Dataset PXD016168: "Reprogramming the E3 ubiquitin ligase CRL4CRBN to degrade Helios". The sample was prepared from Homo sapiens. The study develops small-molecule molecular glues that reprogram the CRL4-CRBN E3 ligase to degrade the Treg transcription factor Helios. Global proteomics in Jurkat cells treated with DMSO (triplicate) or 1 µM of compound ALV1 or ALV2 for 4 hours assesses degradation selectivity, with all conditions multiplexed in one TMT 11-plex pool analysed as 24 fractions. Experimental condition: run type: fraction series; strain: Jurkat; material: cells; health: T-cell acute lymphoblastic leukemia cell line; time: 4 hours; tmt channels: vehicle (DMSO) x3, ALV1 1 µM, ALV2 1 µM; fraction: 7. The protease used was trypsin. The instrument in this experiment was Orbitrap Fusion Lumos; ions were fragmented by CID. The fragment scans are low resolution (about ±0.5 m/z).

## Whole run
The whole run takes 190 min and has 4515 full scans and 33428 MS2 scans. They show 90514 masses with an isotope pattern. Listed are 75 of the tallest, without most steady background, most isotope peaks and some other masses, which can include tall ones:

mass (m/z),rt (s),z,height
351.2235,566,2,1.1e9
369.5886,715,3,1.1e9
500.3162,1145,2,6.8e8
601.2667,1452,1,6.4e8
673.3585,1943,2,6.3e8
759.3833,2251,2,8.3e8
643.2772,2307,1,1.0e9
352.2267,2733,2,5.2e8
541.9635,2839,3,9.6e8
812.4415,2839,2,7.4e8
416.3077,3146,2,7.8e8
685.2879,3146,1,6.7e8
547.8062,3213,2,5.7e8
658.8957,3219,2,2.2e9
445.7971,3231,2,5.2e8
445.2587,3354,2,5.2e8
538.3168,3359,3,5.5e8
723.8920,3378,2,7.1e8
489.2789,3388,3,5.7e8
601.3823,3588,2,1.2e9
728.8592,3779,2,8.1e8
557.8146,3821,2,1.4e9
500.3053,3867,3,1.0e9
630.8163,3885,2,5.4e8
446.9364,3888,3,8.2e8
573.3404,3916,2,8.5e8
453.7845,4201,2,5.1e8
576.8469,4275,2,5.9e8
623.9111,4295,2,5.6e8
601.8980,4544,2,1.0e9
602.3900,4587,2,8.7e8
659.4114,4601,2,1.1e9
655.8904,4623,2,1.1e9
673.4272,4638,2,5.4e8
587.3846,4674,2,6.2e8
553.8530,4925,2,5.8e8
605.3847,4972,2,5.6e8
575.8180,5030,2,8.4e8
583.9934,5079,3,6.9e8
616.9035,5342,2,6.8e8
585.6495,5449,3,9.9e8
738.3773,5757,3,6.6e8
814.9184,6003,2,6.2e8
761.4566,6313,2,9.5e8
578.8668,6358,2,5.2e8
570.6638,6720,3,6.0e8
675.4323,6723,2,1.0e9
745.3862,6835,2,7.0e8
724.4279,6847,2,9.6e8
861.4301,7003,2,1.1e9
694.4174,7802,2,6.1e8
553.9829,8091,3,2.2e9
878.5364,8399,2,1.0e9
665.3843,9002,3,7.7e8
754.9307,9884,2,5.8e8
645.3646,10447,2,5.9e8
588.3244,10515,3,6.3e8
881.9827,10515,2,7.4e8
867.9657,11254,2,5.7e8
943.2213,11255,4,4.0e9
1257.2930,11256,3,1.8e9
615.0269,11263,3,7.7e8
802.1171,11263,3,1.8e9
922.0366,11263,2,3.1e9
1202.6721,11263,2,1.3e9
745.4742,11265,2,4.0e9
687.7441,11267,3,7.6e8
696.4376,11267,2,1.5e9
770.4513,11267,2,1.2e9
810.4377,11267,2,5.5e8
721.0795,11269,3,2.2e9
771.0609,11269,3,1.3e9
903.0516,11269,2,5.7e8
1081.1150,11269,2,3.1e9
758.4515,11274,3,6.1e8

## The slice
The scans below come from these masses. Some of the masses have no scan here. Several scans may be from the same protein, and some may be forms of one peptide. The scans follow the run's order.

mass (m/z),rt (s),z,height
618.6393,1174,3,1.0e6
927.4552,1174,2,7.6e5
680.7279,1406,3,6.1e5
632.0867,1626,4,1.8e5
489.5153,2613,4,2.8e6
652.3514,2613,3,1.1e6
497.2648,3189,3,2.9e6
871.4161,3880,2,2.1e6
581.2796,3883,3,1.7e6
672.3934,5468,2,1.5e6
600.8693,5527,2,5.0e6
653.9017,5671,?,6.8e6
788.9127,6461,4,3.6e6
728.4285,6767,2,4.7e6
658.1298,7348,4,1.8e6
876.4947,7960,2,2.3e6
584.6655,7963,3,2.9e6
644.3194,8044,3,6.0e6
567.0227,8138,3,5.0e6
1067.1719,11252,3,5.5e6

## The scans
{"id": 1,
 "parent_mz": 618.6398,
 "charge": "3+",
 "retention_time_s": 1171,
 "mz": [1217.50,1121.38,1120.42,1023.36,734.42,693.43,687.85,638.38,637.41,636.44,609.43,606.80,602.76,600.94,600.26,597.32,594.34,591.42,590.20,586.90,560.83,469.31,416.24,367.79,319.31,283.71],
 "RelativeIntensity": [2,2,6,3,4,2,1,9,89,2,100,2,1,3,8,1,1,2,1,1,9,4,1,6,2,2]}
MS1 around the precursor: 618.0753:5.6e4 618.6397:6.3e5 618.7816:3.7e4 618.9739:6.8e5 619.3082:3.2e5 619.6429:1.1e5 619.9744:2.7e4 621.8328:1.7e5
Likeliest peptide: (tmt)-APAPAPPPSGSTSC(cam)GDR
Confidence: 90%
Alternatives: -
Source protein: Splicing factor, arginine/serine-rich 19 (SCAF1, Q9H7N4)
Ion assignments: 1023.36: y10+ | 1120.42: y11+ | 560.83: y11++ | 1217.50: y12+ | 609.43: y12++ | 693.43: y14++ | 469.31: b3+ | 283.71: b4++ | 637.41: b5+ | 319.31: b5++ | 734.42: b6+ | 367.79: b6++ | 600.26: y12-H2O++ | 638.38: b5+ M+1 | 1121.38: y11+ M+1

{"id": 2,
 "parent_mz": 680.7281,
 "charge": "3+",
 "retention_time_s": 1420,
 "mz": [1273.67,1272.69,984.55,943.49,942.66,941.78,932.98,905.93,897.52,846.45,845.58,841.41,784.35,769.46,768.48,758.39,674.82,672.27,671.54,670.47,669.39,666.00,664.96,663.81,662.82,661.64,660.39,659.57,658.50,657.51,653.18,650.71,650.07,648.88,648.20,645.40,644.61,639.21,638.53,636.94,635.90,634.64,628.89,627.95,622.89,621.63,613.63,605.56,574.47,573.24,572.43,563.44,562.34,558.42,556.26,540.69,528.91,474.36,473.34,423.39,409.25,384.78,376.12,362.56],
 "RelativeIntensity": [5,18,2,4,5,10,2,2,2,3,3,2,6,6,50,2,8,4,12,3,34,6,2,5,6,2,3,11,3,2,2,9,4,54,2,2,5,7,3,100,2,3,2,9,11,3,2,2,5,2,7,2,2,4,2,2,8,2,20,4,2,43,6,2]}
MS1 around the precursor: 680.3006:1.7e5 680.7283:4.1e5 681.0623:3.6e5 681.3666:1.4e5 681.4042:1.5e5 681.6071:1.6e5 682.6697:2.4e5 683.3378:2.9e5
Likeliest peptide: (tmt)-K(tmt)GNSPNSEPPTPK(tmt)
Confidence: 99%
Alternatives: -
Source protein: Protein PRRC2A (PRRC2A, P48634)
Ion assignments: 473.34: y2+ | 574.47: y3+ | 671.54: y4+ | 768.48: y5+ | 384.78: y5++ | 897.52: y6+ | 984.55: y7+ | 644.61: b2+ | 758.39: b3+ | 845.58: b4+ | 423.39: b4++ | 528.91: b6++ | 572.43: b7++ | 1272.69: b8+ | 636.94: b8++ | 784.35: b11++ | 627.95: b8-H2O++ | 674.82: precursor-H2O+++ | 474.36: y2+ M+1 | 769.46: y5+ M+1 | 1273.67: b8+ M+1

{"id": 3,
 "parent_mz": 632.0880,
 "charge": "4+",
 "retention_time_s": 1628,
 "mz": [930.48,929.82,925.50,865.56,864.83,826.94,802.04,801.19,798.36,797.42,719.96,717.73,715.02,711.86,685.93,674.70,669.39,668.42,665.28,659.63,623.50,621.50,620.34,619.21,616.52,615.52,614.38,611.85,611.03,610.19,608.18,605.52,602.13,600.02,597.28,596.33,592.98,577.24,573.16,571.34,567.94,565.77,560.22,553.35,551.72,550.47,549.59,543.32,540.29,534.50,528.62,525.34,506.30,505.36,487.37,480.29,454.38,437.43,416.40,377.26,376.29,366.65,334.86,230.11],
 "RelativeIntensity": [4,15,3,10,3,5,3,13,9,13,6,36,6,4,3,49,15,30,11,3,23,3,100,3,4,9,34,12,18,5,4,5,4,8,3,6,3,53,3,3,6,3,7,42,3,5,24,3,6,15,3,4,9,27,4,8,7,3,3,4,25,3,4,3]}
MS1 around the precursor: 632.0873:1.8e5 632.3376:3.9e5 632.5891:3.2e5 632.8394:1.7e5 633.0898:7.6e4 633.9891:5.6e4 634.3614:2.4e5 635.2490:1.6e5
Likeliest peptide: (tmt)-SHTGQK(tmt)PNEYQEYEK(tmt)
Confidence: 99%
Alternatives: -
Source protein: Zinc finger protein 14 (ZNF14, P17017)
Ion assignments: 376.29: y1+ | 505.36: y2+ | 668.42: y3+ | 797.42: y4+ | 925.50: y5+ | 715.02: y9++ | 549.59: b6++ | 801.19: b10++ | 534.50: b10+++ | 577.24: b11+++ | 929.82: b12++ | 620.34: b12+++ | 674.70: b13+++ | 717.73: b14+++ | 377.26: y1+ M+1 | 506.30: y2+ M+1 | 669.39: y3+ M+1

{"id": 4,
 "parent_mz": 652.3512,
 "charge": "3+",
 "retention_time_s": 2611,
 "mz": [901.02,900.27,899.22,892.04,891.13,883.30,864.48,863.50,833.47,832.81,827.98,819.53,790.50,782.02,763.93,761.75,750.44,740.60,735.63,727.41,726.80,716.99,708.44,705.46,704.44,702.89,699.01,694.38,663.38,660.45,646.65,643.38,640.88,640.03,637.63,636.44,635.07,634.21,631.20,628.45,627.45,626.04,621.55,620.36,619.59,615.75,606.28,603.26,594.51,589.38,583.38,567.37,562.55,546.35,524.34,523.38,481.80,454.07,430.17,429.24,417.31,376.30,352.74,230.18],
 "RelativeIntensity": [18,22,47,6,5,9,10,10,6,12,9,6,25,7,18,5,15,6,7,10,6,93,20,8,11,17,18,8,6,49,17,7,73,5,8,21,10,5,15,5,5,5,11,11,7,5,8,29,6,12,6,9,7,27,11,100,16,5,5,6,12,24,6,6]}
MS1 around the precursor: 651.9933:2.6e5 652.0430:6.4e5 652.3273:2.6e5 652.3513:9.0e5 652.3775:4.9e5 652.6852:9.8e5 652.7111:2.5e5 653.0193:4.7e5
Likeliest peptide: (tmt)-HSLHEEENNIFK(tmt)
Confidence: 99%
Alternatives: -
Source protein: 5-cytosine rRNA methyltransferase NSUN4 (NSUN4, Q96CB9)
Ion assignments: 376.30: y1+ | 523.38: y2+ | 636.44: y3+ | 750.44: y4+ | 864.48: y5+ | 567.37: b3+ | 704.44: b4+ | 352.74: b4++ | 833.47: b5+ | 417.31: b5++ | 481.80: b6++ | 546.35: b7++ | 603.26: b8++ | 660.45: b9++ | 716.99: b10++ | 790.50: b11++ | 646.65: precursor-H2O+++ | 524.34: y2+ M+1 | 637.63: y3+ M+1

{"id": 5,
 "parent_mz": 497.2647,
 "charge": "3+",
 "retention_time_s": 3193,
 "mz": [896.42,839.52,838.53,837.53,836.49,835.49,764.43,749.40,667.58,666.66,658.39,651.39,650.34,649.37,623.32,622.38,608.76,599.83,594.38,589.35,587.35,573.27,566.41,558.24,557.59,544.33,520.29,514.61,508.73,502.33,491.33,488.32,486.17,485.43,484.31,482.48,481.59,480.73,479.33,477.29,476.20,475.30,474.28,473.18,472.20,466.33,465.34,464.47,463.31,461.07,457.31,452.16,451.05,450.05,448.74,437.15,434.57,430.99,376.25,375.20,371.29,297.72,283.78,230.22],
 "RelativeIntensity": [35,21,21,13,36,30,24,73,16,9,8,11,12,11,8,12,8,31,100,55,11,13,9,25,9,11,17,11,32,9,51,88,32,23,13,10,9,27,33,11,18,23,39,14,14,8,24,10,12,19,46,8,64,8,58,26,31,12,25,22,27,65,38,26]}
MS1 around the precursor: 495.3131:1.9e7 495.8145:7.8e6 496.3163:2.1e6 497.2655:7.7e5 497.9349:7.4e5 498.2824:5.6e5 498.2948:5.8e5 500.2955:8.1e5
Likeliest peptide: (tmt)-LGGHFC(cam)DVTVR
Confidence: 99%
Alternatives: -
Source protein: Zinc finger and BTB domain-containing protein 45 (ZBTB45, Q96K62)
Ion assignments: 375.20: y3+ | 474.28: y4+ | 589.35: y5+ | 749.40: y6+ | 896.42: y7+ | 448.74: y7++ | 457.31: b3+ | 594.38: b4+ | 297.72: b4++ | 371.29: b5++ | 451.05: b6++ | 508.73: b7++ | 558.24: b8++ | 608.76: b9++ | 658.39: b10++ | 599.83: b9-H2O++ | 649.37: b10-H2O++ | 566.41: a4+ | 491.33: precursor-H2O+++

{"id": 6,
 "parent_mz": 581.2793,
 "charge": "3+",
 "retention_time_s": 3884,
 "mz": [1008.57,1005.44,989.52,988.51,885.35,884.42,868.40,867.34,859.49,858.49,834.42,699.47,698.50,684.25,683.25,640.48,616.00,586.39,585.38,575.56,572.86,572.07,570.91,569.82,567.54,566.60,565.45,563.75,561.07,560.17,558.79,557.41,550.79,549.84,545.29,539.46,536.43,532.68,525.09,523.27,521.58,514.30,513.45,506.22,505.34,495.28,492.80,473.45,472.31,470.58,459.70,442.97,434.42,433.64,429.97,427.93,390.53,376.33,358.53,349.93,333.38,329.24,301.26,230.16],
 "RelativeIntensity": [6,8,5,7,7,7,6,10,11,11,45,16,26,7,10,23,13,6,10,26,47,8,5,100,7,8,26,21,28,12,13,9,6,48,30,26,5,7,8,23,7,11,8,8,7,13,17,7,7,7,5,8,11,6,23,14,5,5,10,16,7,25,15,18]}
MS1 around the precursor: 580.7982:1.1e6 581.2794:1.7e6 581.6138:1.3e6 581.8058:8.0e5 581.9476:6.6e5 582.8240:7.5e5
Likeliest peptide: (tmt)-ELLLC(cam)SNTSC(cam)C(cam)R
Confidence: 98%
Alternatives: -
Source protein: DNA (cytosine-5)-methyltransferase 3B (DNMT3B, Q9UBC3)
Ion assignments: 495.28: y3+ | 683.25: y5+ | 884.42: y7+ | 442.97: y7++ | 472.31: b2+ | 585.38: b3+ | 698.50: b4+ | 349.93: b4++ | 858.49: b5+ | 867.34: y7-NH3+ | 572.07: b8-H2O++ | 557.41: a3+ | 575.56: precursor-H2O+++ | 868.40: y7-NH3+ M+1

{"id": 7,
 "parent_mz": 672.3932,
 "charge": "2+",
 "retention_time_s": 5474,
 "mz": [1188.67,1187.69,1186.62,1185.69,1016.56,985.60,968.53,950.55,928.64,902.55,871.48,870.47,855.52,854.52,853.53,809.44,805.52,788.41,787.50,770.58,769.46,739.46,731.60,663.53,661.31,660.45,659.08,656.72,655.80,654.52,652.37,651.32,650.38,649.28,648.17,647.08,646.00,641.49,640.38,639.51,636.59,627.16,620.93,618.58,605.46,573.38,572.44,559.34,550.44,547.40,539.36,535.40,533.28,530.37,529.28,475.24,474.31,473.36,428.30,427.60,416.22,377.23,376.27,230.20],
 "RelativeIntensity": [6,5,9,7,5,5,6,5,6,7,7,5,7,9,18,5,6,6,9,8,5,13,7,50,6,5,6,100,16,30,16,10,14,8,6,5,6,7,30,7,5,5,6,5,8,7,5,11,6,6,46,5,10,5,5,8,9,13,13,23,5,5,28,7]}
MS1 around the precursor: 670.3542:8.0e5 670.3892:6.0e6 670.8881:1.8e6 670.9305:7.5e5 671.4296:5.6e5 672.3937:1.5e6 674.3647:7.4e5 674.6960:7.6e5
Likeliest peptide: LLTYNSLYK(tmt)
Confidence: 99%
Alternatives: -
Source protein: Helicase MOV-10 (MOV10, Q9HCE1)
Ion assignments: 376.27: y1+ | 539.36: y2+ | 652.37: y3+ | 739.46: y4+ | 853.53: y5+ | 427.60: y5++ | 1016.56: y6+ | 559.34: y7++ | 605.46: b5+ | 805.52: b7+ | 968.53: b8+ | 473.36: b4-H2O+ | 787.50: b7-H2O+ | 950.55: b8-H2O+ | 663.53: precursor-H2O++ | 377.23: y1+ M+1 | 854.52: y5+ M+1

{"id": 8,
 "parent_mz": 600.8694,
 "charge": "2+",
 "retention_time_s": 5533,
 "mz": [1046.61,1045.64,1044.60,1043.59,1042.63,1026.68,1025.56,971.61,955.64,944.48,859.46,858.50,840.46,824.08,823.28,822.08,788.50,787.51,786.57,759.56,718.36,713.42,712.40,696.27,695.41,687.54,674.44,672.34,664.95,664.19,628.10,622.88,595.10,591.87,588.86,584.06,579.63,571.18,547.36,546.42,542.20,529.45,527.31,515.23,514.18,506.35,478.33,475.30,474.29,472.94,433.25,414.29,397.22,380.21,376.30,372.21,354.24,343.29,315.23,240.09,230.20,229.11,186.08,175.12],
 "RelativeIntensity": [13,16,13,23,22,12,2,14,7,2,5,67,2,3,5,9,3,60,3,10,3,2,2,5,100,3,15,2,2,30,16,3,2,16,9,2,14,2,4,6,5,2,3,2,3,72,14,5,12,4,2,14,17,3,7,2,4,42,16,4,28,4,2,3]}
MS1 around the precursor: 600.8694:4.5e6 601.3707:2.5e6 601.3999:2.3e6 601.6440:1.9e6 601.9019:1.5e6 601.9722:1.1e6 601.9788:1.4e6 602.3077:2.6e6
Likeliest peptide: (tmt)-LYPAIPAAR
Confidence: 99%
Alternatives: -
Source protein: DNA (cytosine-5)-methyltransferase 3B (DNMT3B, Q9UBC3)
Ion assignments: 175.12: y1+ | 414.29: y4+ | 527.31: y5+ | 695.41: y7+ | 858.50: y8+ | 343.29: b1+ | 506.35: b2+ | 674.44: b4+ | 787.51: b5+ | 955.64: b7+ | 1026.68: b8+ | 229.11: y2-NH3+ | 397.22: y4-NH3+ | 840.46: y8-H2O+ | 315.23: a1+ | 478.33: a2+ | 759.56: a5+ | 591.87: precursor-H2O++ | 696.27: y7+ M+1 | 788.50: b5+ M+1 | 859.46: y8+ M+1

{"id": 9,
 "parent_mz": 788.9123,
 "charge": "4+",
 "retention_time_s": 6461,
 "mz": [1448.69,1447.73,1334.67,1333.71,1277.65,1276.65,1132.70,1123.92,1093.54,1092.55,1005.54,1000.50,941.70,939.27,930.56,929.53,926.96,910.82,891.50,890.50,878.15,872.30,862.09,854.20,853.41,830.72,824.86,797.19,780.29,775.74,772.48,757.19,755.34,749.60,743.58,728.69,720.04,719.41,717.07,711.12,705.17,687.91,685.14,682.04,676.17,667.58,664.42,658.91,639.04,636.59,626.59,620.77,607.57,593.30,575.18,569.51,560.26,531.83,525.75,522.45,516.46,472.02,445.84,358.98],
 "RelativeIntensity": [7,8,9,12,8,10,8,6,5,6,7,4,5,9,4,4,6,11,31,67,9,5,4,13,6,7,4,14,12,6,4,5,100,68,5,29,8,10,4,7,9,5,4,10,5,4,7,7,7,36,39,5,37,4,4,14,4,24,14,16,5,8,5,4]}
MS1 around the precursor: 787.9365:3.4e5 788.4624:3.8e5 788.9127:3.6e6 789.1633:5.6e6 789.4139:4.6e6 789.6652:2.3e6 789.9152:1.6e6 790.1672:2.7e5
Likeliest peptide: (tmt)-EK(tmt)PELSEPSHLNGPSSDPEAAFLSR
Confidence: 99%
Alternatives: -
Source protein: Serine/threonine-protein kinase WNK1 (WNK1, Q9H4A3)
Ion assignments: 522.45: y4+ | 593.30: y5+ | 664.42: y6+ | 890.50: y8+ | 445.84: y8++ | 1005.54: y9+ | 1092.55: y10+ | 1276.65: y12+ | 639.04: y12++ | 1333.71: y13+ | 667.58: y13++ | 1447.73: y14+ | 941.70: y18++ | 472.02: b4++ | 636.59: b7++ | 685.14: b8++ | 728.69: b9++ | 797.19: b10++ | 910.82: b12++ | 607.57: b12+++ | 939.27: b13++ | 626.59: b13+++ | 755.34: b17+++ | 878.15: b21+++ | 891.50: y8+ M+1 | 1093.54: y10+ M+1 | 1277.65: y12+ M+1 | 1334.67: y13+ M+1 | 1448.69: y14+ M+1

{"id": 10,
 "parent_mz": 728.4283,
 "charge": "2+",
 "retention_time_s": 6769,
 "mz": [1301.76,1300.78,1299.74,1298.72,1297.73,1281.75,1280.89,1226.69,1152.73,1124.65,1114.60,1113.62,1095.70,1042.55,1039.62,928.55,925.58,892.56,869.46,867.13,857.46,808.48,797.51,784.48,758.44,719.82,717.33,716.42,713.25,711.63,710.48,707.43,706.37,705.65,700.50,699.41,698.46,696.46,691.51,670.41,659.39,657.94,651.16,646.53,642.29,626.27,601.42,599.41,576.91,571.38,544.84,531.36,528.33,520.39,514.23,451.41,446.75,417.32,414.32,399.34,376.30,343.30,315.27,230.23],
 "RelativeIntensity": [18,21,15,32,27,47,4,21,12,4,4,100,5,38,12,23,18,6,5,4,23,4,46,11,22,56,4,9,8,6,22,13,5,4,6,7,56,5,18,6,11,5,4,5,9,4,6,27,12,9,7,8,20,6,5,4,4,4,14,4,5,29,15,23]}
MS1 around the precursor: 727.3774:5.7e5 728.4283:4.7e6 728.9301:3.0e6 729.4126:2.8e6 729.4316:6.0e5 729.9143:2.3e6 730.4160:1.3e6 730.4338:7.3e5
Likeliest peptide: (tmt)-IANAVVQNLER
Confidence: 99%
Alternatives: -
Source protein: Serine/threonine-protein phosphatase 6 regulatory subunit 2 (PPP6R2, O75170)
Ion assignments: 417.32: y3+ | 531.36: y4+ | 659.39: y5+ | 758.44: y6+ | 857.46: y7+ | 928.55: y8+ | 1042.55: y9+ | 1113.62: y10+ | 343.30: b1+ | 414.32: b2+ | 528.33: b3+ | 599.41: b4+ | 698.46: b5+ | 797.51: b6+ | 925.58: b7+ | 1039.62: b8+ | 1152.73: b9+ | 1281.75: b10+ | 399.34: y3-H2O+ | 514.23: y4-NH3+ | 642.29: y5-NH3+ | 1095.70: y10-H2O+ | 315.27: a1+ | 571.38: a4+ | 670.41: a5+ | 1124.65: a9+ | 719.82: precursor-H2O++ | 699.41: b5+ M+1 | 1114.60: y10+ M+1

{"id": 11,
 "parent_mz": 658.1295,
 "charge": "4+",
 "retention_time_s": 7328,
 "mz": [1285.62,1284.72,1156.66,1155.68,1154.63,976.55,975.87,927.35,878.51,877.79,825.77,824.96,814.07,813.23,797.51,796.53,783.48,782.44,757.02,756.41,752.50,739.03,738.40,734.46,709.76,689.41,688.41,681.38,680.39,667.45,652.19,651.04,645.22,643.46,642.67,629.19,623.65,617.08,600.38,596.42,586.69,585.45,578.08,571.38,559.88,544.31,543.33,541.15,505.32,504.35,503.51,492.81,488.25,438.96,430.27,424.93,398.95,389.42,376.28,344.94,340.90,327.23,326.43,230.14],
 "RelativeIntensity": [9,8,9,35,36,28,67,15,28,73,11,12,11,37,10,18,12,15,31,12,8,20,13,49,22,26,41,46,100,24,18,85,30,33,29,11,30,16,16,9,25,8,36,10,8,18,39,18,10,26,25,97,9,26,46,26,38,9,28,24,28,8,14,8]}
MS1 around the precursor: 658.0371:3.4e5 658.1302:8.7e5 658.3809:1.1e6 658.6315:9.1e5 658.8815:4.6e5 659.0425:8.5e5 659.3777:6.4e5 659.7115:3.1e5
Likeliest peptide: (tmt)-AELHPVELK(tmt)PFQDYQK(tmt)
Confidence: 99%
Alternatives: -
Source protein: Protein PRRC2A (PRRC2A, P48634)
Ion assignments: 376.28: y1+ | 504.35: y2+ | 667.45: y3+ | 782.44: y4+ | 1154.63: y7+ | 578.08: y7++ | 756.41: y8++ | 813.23: y9++ | 877.79: y10++ | 585.45: y10+++ | 927.35: y11++ | 975.87: y12++ | 651.04: y12+++ | 734.46: y14+++ | 430.27: b2+ | 543.33: b3+ | 680.39: b4+ | 340.90: b4++ | 389.42: b5++ | 438.96: b6++ | 503.51: b7++ | 559.88: b8++ | 738.40: b9++ | 492.81: b9+++ | 505.32: y2+ M+1 | 544.31: b3+ M+1 | 681.38: b4+ M+1

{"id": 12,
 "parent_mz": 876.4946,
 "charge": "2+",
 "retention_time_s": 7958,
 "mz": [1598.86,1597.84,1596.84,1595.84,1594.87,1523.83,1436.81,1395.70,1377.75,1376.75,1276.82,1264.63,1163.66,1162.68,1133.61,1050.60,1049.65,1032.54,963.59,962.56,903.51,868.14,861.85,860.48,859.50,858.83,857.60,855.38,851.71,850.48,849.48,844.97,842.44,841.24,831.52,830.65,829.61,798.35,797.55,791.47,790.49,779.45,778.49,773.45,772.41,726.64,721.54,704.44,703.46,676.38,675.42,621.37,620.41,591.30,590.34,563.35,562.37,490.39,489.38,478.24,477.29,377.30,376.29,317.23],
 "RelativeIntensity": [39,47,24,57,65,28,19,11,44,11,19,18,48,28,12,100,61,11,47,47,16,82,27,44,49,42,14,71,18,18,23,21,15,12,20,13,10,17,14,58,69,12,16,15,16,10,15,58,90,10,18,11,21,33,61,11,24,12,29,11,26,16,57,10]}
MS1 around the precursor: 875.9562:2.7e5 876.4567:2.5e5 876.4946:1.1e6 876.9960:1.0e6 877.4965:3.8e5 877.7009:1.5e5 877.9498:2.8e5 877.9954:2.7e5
Likeliest peptide: (tmt)-SC(cam)LLSSPGTMLK(tmt)
Confidence: 99%
Alternatives: -
Source protein: Probable ATP-dependent RNA helicase DHX37 (DHX37, Q8IY37)
Ion assignments: 376.29: y1+ | 489.38: y2+ | 620.41: y3+ | 721.54: y4+ | 778.49: y5+ | 962.56: y7+ | 1049.65: y8+ | 1162.68: y9+ | 317.23: b1+ | 477.29: b2+ | 590.34: b3+ | 703.46: b4+ | 790.49: b5+ | 1376.75: b11+ | 857.60: y6-H2O+ | 1032.54: y8-NH3+ | 772.41: b5-H2O+ | 859.50: b6-H2O+ | 562.37: a3+ | 675.42: a4+ | 849.48: a6+ | 377.30: y1+ M+1 | 478.24: b2+ M+1 | 490.39: y2+ M+1

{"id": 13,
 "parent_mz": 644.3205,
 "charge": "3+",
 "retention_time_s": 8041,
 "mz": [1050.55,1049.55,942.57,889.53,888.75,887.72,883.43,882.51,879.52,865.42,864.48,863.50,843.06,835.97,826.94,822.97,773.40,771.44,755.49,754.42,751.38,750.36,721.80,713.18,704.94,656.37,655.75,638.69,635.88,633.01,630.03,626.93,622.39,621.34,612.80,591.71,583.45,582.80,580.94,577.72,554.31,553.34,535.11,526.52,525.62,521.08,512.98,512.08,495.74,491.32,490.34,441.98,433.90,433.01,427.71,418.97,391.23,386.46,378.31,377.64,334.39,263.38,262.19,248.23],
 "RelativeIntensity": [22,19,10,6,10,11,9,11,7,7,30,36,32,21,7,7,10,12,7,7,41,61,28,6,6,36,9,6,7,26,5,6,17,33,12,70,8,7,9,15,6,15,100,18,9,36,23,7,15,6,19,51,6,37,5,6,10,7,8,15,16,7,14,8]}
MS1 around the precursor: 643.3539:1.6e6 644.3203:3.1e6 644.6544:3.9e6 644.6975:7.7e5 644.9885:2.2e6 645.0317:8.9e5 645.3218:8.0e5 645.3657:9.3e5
Likeliest peptide: (tmt)-WHNSQWLEMVESR
Confidence: 99%
Alternatives: -
Source protein: Kinesin-associated protein 3 (KIFAP3, Q92845)
Ion assignments: 262.19: y2+ | 391.23: y3+ | 490.34: y4+ | 621.34: y5+ | 750.36: y6+ | 863.50: y7+ | 1049.55: y8+ | 633.01: y10++ | 553.34: b2+ | 334.39: b3++ | 754.42: b4+ | 377.64: b4++ | 882.51: b5+ | 441.98: b5++ | 535.11: b6++ | 591.71: b7++ | 655.75: b8++ | 721.80: b9++ | 1050.55: b6-H2O+ | 491.32: y4+ M+1 | 554.31: b2+ M+1 | 622.39: y5+ M+1

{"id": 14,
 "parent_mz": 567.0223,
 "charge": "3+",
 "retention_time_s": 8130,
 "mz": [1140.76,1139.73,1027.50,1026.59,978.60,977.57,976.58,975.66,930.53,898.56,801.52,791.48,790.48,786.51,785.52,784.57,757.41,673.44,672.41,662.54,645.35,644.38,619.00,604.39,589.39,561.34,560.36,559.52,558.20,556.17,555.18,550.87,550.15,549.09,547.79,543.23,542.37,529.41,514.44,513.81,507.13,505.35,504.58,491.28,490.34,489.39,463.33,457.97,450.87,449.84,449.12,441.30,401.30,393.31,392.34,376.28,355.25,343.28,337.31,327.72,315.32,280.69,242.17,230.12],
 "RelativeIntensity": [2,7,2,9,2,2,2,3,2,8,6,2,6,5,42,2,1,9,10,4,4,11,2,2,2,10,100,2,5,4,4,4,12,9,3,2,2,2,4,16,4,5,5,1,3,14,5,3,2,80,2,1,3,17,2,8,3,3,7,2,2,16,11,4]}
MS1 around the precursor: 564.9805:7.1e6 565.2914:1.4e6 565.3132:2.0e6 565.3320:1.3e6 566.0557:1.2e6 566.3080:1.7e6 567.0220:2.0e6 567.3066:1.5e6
Likeliest peptide: (tmt)-VNGTAIIQLPSK(tmt)
Confidence: 99%
Alternatives: -
Source protein: Large ribosomal subunit protein uL2m (MRPL2, Q5T653)
Ion assignments: 376.28: y1+ | 463.33: y2+ | 560.36: y3+ | 280.69: y3++ | 673.44: y4+ | 801.52: y5+ | 401.30: y5++ | 457.97: y6++ | 550.15: y8++ | 672.41: b5+ | 785.52: b6+ | 393.31: b6++ | 898.56: b7+ | 449.84: b7++ | 1026.59: b8+ | 513.81: b8++ | 1139.73: b9+ | 662.54: b11++ | 542.37: y3-H2O+ | 644.38: a5+ | 561.34: y3+ M+1 | 786.51: b6+ M+1 | 1027.50: b8+ M+1 | 1140.76: b9+ M+1

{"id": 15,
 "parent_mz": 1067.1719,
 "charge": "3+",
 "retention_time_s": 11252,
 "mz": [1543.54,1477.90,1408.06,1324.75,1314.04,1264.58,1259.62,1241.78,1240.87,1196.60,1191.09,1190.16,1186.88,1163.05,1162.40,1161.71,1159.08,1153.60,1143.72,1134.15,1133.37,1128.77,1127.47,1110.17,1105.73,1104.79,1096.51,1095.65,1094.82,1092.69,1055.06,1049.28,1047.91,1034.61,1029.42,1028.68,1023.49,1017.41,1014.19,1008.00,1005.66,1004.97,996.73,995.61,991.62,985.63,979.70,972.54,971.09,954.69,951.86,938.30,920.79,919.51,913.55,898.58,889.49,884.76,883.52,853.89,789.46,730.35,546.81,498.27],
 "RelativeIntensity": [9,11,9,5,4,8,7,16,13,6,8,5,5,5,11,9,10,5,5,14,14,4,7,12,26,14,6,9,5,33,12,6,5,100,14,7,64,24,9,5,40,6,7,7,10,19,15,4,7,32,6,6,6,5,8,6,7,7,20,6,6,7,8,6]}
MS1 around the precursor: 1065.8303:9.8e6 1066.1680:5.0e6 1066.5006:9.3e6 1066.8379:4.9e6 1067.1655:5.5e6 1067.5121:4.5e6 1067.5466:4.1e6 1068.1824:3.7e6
Likeliest peptide: (tmt)-FDIYDPFHPTDEAYS(ph)PPPAPEQK(tmt)
Confidence: 99%
Alternatives: -
Source protein: Splicing factor, arginine/serine-rich 19 (SCAF1, Q9H7N4)
Ion assignments: 730.35: y4+ | 898.58: y6+ | 995.61: y7+ | 498.27: y7++ | 1092.69: y8+ | 546.81: y8++ | 1259.62: y9+ | 1159.08: y18++ | 883.52: b5+ | 1127.47: b7+ | 1264.58: b8+ | 789.46: b11++ | 853.89: b12++ | 889.49: b13++ | 971.09: b14++ | 1161.71: y9-H3PO4+ | 1324.75: y10-H3PO4+ | 919.51: y15-H3PO4++ | 1110.17: y18-H3PO4++ | 1005.66: b15-H3PO4++ | 1186.88: b19-H3PO4++ | 1034.61: precursor-H3PO4+++

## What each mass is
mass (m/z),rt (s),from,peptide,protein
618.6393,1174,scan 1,(tmt)-APAPAPPPSGSTSC(cam)GDR,SCAF1
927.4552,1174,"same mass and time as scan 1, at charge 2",(tmt)-APAPAPPPSGSTSC(cam)GDR,SCAF1
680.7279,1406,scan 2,(tmt)-K(tmt)GNSPNSEPPTPK(tmt),PRRC2A
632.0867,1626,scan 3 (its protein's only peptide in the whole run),(tmt)-SHTGQK(tmt)PNEYQEYEK(tmt),ZNF14 (rests on one peptide)
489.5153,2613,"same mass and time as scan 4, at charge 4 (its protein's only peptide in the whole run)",(tmt)-HSLHEEENNIFK(tmt),NSUN4 (rests on one peptide)
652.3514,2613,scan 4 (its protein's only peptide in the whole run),(tmt)-HSLHEEENNIFK(tmt),NSUN4 (rests on one peptide)
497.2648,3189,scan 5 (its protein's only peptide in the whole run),(tmt)-LGGHFC(cam)DVTVR,ZBTB45 (rests on one peptide)
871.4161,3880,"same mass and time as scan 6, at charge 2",(tmt)-ELLLC(cam)SNTSC(cam)C(cam)R,DNMT3B
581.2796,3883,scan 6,(tmt)-ELLLC(cam)SNTSC(cam)C(cam)R,DNMT3B
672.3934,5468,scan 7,LLTYNSLYK(tmt),MOV10
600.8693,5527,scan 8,(tmt)-LYPAIPAAR,DNMT3B
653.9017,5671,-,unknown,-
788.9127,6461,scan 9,(tmt)-EK(tmt)PELSEPSHLNGPSSDPEAAFLSR,WNK1
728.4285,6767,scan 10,(tmt)-IANAVVQNLER,PPP6R2
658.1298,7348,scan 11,(tmt)-AELHPVELK(tmt)PFQDYQK(tmt),PRRC2A
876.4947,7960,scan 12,(tmt)-SC(cam)LLSSPGTMLK(tmt),DHX37
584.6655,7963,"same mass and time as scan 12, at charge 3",(tmt)-SC(cam)LLSSPGTMLK(tmt),DHX37
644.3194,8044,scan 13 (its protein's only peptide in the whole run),(tmt)-WHNSQWLEMVESR,KIFAP3 (rests on one peptide)
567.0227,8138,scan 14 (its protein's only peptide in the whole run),(tmt)-VNGTAIIQLPSK(tmt),MRPL2 (rests on one peptide)
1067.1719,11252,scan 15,(tmt)-FDIYDPFHPTDEAYS(ph)PPPAPEQK(tmt),SCAF1

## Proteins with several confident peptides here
- Scans 1 and 15: 2 peptides of Splicing factor, arginine/serine-rich 19 (SCAF1, Q9H7N4). These scans cover residues 225-247 and 662-678 of its 1312 residues.
- Scans 2 and 11: 2 peptides of Protein PRRC2A (PRRC2A, P48634). These scans cover residues 377-389 and 2048-2063 of its 2157 residues.
- Scans 6 and 8: 2 peptides of DNA (cytosine-5)-methyltransferase 3B (DNMT3B, Q9UBC3). These scans cover residues 486-497 and 563-571 of its 853 residues.